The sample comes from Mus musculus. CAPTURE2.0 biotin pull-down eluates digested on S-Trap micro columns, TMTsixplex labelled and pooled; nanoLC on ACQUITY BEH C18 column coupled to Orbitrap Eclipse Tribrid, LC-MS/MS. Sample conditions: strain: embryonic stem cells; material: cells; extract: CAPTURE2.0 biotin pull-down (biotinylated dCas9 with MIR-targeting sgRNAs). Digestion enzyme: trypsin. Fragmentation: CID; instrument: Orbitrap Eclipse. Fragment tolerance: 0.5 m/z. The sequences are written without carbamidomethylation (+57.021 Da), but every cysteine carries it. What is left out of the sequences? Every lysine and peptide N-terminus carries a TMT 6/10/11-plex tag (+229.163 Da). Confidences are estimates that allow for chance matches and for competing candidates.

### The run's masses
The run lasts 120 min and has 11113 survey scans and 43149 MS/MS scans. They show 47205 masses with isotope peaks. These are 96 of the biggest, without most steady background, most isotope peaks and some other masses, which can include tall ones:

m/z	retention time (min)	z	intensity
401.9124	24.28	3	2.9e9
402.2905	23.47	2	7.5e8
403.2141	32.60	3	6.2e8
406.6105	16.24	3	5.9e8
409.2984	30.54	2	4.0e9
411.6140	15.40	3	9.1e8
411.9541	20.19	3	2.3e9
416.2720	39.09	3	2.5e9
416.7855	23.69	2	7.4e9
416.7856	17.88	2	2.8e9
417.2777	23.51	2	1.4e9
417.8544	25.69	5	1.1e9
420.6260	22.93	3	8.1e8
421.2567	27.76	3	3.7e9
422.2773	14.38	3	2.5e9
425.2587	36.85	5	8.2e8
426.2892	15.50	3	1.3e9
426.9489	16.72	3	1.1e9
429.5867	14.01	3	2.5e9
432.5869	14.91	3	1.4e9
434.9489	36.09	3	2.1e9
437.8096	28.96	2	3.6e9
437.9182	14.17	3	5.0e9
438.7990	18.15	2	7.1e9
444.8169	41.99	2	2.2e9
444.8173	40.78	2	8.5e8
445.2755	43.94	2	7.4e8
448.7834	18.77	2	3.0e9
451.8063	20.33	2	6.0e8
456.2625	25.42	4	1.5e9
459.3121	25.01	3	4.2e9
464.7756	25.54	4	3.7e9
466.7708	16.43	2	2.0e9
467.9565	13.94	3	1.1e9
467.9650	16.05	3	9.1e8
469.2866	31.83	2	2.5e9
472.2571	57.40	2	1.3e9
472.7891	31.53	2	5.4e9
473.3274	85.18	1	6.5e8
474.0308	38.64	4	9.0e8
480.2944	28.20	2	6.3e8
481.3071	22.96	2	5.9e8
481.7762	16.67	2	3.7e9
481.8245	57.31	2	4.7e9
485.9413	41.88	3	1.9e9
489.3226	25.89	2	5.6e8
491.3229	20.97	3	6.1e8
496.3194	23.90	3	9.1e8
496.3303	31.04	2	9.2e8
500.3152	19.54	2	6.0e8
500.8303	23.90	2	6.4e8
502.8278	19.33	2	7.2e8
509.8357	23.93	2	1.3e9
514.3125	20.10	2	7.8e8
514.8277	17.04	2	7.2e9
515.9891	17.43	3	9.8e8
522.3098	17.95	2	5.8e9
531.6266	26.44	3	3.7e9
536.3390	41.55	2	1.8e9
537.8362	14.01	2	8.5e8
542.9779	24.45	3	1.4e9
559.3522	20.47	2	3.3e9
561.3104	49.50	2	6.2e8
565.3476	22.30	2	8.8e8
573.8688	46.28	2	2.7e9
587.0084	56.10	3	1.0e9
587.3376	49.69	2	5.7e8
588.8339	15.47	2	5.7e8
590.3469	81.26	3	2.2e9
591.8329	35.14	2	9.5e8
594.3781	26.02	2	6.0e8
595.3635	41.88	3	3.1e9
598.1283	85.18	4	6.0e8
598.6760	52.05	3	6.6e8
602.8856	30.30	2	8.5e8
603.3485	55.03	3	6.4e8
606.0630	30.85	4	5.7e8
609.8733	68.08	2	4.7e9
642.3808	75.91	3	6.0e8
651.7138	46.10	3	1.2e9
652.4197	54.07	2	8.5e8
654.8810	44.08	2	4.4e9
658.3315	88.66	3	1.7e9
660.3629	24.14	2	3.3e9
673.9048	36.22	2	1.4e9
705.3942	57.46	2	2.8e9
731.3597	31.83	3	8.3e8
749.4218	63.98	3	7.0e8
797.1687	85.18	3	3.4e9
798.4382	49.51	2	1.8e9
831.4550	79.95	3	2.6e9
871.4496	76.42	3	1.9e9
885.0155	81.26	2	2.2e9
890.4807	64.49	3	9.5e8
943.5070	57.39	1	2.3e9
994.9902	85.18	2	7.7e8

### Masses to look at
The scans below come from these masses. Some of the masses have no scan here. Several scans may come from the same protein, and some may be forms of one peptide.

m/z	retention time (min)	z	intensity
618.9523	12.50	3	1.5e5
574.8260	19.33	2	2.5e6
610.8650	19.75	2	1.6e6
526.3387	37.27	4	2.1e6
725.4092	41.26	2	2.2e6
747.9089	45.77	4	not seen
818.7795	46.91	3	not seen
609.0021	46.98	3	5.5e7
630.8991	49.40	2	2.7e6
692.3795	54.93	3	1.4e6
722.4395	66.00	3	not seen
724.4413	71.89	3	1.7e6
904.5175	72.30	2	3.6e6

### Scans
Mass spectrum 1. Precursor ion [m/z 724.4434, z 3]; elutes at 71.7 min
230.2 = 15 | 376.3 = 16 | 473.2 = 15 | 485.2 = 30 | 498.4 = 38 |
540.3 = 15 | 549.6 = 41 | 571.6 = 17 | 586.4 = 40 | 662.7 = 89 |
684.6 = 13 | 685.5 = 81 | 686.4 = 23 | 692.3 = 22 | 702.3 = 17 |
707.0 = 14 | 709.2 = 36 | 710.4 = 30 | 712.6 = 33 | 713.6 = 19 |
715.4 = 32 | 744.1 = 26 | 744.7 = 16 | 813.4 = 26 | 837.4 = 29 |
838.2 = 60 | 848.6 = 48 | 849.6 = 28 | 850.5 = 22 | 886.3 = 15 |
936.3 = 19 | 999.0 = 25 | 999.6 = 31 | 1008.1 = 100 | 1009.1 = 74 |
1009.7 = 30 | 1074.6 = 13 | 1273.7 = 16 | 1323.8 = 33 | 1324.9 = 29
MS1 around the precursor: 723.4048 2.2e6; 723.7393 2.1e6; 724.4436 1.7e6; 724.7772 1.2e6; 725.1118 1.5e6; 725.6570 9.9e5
Candidate: ATALVYPEELKPILR
Estimated probability: 99%
Protein: Telomere-associated protein RIF1 (Rif1, Q6PR54)
Fragment matches: 473.2 [b3 or b7++] | 485.2 [y6++] | 498.4 [y4] | 549.6 [y7++] | 586.4 [b4] | 662.7 [y9++] | 685.5 [b5] | 686.4 [b5 isotope] | 744.1 [y10++] | 837.4 [b11++] | 848.6 [b6] | 849.6 [b6 isotope] | 886.3 [b12++] | 936.3 [y14++] | 999.6 [b14++] | 1074.6 [b8] | 1323.8 [y9] | 1324.9 [y9 isotope]

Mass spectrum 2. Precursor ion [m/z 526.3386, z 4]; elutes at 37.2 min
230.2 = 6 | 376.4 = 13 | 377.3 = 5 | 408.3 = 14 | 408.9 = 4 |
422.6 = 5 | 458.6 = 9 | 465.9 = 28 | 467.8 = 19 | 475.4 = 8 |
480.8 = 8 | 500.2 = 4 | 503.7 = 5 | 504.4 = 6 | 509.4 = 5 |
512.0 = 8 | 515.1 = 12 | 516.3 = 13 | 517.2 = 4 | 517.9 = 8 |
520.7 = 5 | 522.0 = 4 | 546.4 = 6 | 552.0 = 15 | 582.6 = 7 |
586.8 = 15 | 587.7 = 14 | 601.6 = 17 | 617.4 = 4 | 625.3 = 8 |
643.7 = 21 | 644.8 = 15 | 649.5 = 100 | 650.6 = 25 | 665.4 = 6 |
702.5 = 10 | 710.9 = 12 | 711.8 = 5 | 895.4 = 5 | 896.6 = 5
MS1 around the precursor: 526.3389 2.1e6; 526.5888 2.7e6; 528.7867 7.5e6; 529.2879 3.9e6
Candidate: IKDDKLPTQK
Estimated probability: 99%
Protein: Telomere-associated protein RIF1 (Rif1, Q6PR54)
Fragment matches: 376.4 [y1] | 377.3 [y1 isotope] | 408.3 [y5++ or b3++] | 465.9 [b4++] | 467.8 [b6+++] | 504.4 [y2] | 522.0 [parent-H2O++++] | 586.8 [y6++] | 702.5 [y4]

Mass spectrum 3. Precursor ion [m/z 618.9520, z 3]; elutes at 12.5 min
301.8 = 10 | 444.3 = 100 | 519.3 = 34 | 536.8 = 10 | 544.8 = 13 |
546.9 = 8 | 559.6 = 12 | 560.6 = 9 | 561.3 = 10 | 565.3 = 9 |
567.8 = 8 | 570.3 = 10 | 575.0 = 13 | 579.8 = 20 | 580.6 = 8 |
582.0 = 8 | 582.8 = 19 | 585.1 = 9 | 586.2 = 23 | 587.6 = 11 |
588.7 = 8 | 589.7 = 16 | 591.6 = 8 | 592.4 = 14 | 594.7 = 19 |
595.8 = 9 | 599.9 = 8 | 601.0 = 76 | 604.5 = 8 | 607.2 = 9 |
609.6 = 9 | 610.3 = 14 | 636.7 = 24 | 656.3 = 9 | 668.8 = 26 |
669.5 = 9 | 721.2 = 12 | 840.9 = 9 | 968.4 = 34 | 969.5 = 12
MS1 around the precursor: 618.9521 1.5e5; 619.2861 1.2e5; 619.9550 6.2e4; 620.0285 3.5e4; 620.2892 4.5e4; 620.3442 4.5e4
Candidate: RSEAVDSCSDSQER
Estimated probability: 90%
Protein: Telomere-associated protein RIF1 (Rif1, Q6PR54)
Fragment matches: 301.8 [b3++] | 444.3 [b6++] | 519.3 [y4] | 567.8 [b8++] | 591.6 [y10++] | 656.3 [b4-NH3] | 668.8 [b10++] | 721.2 [y6] | 840.9 [b13++] | 968.4 [y8] | 969.5 [y8 isotope]

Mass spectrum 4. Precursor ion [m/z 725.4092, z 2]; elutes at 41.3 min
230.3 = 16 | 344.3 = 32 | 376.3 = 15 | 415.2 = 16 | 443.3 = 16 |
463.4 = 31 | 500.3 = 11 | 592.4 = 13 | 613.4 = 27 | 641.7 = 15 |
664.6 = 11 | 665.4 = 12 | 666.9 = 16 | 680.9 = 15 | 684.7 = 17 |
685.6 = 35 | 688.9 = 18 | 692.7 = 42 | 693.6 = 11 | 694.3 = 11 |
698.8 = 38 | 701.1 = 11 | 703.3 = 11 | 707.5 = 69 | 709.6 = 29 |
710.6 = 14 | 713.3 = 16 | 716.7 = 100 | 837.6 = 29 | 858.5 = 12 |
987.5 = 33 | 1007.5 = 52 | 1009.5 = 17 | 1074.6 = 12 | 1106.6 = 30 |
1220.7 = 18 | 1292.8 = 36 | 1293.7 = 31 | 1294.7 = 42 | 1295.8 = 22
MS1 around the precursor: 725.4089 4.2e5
Candidate: NVGINMESK
Estimated probability: 99%
Protein: Telomere-associated protein RIF1 (Rif1, Q6PR54)
Fragment matches: 344.3 [b1] | 376.3 [y1] | 415.2 [a2] | 443.3 [b2] | 463.4 [y2] | 500.3 [b3] | 592.4 [y3] | 613.4 [b4] | 716.7 [parent-H2O++] | 837.6 [y5] | 858.5 [b6] | 987.5 [b7] | 1007.5 [y7] | 1074.6 [b8] | 1106.6 [y8]

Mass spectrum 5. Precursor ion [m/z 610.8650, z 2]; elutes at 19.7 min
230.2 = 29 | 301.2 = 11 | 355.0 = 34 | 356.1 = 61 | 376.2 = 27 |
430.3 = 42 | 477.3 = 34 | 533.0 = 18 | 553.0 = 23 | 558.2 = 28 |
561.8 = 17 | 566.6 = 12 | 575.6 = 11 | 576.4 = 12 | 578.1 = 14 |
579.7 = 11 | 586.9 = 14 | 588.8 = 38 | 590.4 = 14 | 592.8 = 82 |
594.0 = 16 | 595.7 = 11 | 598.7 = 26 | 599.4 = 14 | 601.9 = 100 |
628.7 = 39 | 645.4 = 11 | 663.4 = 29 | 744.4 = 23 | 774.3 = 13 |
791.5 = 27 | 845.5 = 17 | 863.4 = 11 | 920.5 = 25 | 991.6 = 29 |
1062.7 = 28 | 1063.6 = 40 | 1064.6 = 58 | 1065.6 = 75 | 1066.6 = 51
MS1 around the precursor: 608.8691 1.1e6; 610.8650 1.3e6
Candidate: AEQSVTK
Estimated probability: 99%
Protein: Telomere-associated protein RIF1 (Rif1, Q6PR54)
Fragment matches: 301.2 [b1] | 376.2 [y1] | 430.3 [b2] | 477.3 [y2] | 558.2 [b3] | 576.4 [y3] | 601.9 [parent-H2O++] | 645.4 [b4 or y4-H2O] | 663.4 [y4] | 744.4 [b5] | 791.5 [y5] | 845.5 [b6] | 920.5 [y6]

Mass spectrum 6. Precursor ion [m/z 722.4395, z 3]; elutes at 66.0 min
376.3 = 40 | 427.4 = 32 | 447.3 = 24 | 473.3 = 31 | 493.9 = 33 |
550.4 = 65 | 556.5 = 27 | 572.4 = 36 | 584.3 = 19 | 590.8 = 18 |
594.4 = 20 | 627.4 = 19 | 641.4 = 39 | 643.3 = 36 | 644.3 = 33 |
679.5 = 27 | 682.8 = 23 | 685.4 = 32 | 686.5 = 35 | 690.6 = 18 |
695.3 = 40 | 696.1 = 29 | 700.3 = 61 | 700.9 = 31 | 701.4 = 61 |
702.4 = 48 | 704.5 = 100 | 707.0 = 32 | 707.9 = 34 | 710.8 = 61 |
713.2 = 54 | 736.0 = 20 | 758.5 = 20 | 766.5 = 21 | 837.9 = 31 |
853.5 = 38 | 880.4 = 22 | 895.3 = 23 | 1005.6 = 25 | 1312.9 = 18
Candidate: KQSALLWNATFAK
Estimated probability: 99%
Protein: Telomere-associated protein RIF1 (Rif1, Q6PR54)
Fragment matches: 376.3 [y1] | 447.3 [y2] | 493.9 [b5++] | 550.4 [b6++] | 590.8 [y8++] | 594.4 [y3] | 643.3 [b7++] | 682.8 [y10++] | 695.3 [y4] | 700.3 [b8++] | 736.0 [b9++] | 766.5 [y5] | 880.4 [y6] | 895.3 [b12++]

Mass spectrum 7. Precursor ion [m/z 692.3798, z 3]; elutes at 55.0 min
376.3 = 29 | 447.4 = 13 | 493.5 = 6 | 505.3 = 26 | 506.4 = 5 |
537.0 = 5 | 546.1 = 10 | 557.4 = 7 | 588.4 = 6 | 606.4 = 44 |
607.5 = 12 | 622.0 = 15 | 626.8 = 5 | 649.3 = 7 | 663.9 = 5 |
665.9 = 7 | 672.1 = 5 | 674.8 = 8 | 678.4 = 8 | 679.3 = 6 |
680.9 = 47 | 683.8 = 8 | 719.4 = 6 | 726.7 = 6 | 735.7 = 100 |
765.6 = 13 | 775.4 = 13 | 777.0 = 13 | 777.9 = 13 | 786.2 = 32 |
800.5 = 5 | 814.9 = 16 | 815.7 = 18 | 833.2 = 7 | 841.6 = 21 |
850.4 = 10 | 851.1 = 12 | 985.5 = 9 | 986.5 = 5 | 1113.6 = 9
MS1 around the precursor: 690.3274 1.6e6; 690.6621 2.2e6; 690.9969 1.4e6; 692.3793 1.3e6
Candidate: LTDESPIQENLTEK
Estimated probability: 99%
Protein: Telomere-associated protein RIF1 (Rif1, Q6PR54)
Fragment matches: 376.3 [y1] | 493.5 [b7++] | 505.3 [y2] | 506.4 [y2 isotope] | 537.0 [y7-H2O++] | 546.1 [y7++] | 557.4 [b8++] | 588.4 [y3-H2O] | 606.4 [y3] | 607.5 [y3 isotope] | 622.0 [b9++] | 719.4 [y4] | 735.7 [b11++] | 775.4 [b5] | 777.0 [b12-H2O++] | 786.2 [b12++] | 841.6 [b13-H2O++] | 850.4 [b13++] | 985.5 [b7] | 986.5 [b7 isotope] | 1113.6 [b8]

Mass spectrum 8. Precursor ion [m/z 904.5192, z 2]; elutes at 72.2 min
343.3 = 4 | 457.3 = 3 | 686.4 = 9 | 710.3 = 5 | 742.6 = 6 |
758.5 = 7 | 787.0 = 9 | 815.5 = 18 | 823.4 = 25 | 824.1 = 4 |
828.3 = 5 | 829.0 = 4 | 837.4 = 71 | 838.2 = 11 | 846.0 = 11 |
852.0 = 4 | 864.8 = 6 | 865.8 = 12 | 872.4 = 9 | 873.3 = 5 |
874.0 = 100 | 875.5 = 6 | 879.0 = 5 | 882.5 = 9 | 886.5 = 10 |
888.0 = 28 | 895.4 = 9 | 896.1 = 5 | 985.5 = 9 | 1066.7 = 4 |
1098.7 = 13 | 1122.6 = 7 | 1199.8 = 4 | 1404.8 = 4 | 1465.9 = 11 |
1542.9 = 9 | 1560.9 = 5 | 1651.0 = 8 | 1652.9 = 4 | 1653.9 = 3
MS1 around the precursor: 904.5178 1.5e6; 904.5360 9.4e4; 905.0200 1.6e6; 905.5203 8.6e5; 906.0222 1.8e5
Candidate: LTNSLNISCLSK
Estimated probability: 30%
Runners-up: QSALLWNATFAK, 10%
Fragment matches (best match): 343.3 [b1] | 758.5 [b5] | 823.4 [y5] | 872.4 [b6] | 873.3 [b6 isotope] | 895.4 [parent-H2O++] | 985.5 [b7] | 1404.8 [a11] | 1465.9 [y11]

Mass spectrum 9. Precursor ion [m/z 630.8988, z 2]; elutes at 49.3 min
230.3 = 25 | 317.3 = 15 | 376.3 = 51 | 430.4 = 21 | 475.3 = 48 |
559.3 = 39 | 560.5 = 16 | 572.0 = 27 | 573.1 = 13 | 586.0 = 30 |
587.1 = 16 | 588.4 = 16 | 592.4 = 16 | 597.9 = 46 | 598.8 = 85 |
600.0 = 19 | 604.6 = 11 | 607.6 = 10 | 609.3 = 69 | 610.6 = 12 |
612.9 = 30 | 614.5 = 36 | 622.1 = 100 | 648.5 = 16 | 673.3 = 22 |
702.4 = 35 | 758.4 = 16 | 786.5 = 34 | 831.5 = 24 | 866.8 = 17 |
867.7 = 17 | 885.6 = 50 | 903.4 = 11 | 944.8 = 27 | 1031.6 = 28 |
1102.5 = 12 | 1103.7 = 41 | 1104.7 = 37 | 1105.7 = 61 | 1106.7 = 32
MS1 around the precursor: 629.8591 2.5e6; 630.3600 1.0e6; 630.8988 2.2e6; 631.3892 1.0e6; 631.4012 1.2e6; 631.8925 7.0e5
Candidate: SLENIVK
Estimated probability: 99%
Protein: Telomere-associated protein RIF1 (Rif1, Q6PR54)
Fragment matches: 317.3 [b1] | 376.3 [y1] | 430.4 [b2] | 475.3 [y2] | 559.3 [b3] | 560.5 [b3 isotope] | 622.1 [parent-H2O++] | 673.3 [b4] | 702.4 [y4] | 758.4 [a5] | 786.5 [b5] | 831.5 [y5] | 885.6 [b6] | 944.8 [y6]

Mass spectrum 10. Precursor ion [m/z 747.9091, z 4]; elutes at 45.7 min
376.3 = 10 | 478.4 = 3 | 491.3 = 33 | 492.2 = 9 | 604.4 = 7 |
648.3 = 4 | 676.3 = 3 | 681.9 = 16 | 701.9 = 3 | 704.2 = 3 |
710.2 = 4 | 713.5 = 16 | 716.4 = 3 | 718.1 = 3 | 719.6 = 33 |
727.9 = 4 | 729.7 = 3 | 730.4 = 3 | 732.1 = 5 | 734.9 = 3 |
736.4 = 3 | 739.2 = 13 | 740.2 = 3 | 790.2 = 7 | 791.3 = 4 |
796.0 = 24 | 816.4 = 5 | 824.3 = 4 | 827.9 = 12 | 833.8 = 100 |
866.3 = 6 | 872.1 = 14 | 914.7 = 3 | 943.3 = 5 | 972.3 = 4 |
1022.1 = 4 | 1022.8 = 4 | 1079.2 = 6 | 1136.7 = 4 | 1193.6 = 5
Candidate: RKPDLENVSSEGGGGTLDNLDK
Estimated probability: 99%
Protein: Telomere-associated protein RIF1 (Rif1, Q6PR54)
Fragment matches: 376.3 [y1] | 478.4 [b4++] | 491.3 [y2] | 492.2 [y2 isotope] | 604.4 [y3] | 681.9 [b16+++] | 713.5 [b17-H2O+++] | 719.6 [b17+++] | 796.0 [b19+++] | 816.4 [y5-NH3] | 827.9 [b20-H2O+++ or b20-NH3+++] | 833.8 [b20+++ or y5] | 872.1 [b21+++] | 914.7 [b13++] | 1022.1 [b16++]

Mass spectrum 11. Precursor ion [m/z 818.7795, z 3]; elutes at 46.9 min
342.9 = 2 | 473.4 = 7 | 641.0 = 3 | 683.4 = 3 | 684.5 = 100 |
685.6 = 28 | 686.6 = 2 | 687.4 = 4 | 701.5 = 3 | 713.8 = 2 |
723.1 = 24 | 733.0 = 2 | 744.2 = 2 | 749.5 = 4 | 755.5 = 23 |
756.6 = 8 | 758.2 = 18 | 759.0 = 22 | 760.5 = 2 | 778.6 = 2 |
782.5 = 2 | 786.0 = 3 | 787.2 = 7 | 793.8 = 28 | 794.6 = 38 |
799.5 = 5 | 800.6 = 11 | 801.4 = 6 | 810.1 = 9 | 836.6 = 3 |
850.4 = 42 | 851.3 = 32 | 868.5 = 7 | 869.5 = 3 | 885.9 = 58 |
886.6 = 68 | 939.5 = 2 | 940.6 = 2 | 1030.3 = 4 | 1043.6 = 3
Candidate: TEQIVNEDSQAAALAPNPK
Estimated probability: 90%
Protein: Telomere-associated protein RIF1 (Rif1, Q6PR54)
Fragment matches: 342.9 [y4++] | 473.4 [y2] | 683.4 [b4-H2O] | 684.5 [y4] | 685.6 [y4 isotope] | 687.4 [b10++] | 701.5 [b4] | 723.1 [b11++] | 749.5 [b12-H2O++] | 755.5 [y5] | 756.6 [y5 isotope] | 758.2 [b12++] | 782.5 [b5-H2O] | 793.8 [b13++] | 800.6 [b5] | 801.4 [b5 isotope] | 850.4 [b14++] | 885.9 [b15++] | 939.5 [y7] | 1043.6 [b7]

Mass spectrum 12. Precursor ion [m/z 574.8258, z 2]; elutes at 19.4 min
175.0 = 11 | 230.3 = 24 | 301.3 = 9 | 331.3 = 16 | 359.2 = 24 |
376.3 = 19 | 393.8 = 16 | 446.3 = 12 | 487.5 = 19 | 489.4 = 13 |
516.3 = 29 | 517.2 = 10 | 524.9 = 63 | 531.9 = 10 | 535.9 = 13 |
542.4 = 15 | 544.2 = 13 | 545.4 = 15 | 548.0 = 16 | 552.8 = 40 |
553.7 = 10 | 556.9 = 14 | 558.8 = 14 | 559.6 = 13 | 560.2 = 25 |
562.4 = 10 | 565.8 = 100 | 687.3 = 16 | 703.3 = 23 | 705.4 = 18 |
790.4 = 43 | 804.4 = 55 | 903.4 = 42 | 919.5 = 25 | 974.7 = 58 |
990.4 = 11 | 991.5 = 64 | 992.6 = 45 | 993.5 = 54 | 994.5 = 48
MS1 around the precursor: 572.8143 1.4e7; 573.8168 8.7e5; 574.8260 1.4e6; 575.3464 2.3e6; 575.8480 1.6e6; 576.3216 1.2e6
Candidate: ESTASVVAR
Estimated probability: 99%
Protein: Telomere-associated protein RIF1 (Rif1, Q6PR54)
Fragment matches: 175.0 [y1] | 331.3 [a1] | 359.2 [b1] | 446.3 [b2] | 565.8 [parent-H2O++] | 687.3 [b5-H2O] | 703.3 [y7] | 705.4 [b5] | 790.4 [y8] | 804.4 [b6] | 903.4 [b7]

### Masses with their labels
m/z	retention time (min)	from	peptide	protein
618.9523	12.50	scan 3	RSEAVDSCSDSQER	Rif1
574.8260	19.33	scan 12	ESTASVVAR	Rif1
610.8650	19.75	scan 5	AEQSVTK	Rif1
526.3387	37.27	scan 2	IKDDKLPTQK	Rif1
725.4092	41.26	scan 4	NVGINMESK	Rif1
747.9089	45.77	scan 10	RKPDLENVSSEGGGGTLDNLDK	Rif1
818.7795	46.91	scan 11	TEQIVNEDSQAAALAPNPK	Rif1
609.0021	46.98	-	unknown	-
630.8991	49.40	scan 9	SLENIVK	Rif1
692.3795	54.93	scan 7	LTDESPIQENLTEK	Rif1
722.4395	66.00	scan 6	KQSALLWNATFAK	Rif1
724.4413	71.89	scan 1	ATALVYPEELKPILR	Rif1
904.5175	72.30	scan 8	LTNSLNISCLSK (only a guess)	-

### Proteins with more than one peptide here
- Scans 1, 2, 3, 4, 5, 6, 7, 9, 10, 11 and 12: 11 peptides of Telomere-associated protein RIF1 (Rif1, Q6PR54). These scans cover residues 529-535, 926-953, 1289-1295, 1361-1397, 1406-1419, 1443-1466 and 1489-1510 of its 2419 residues.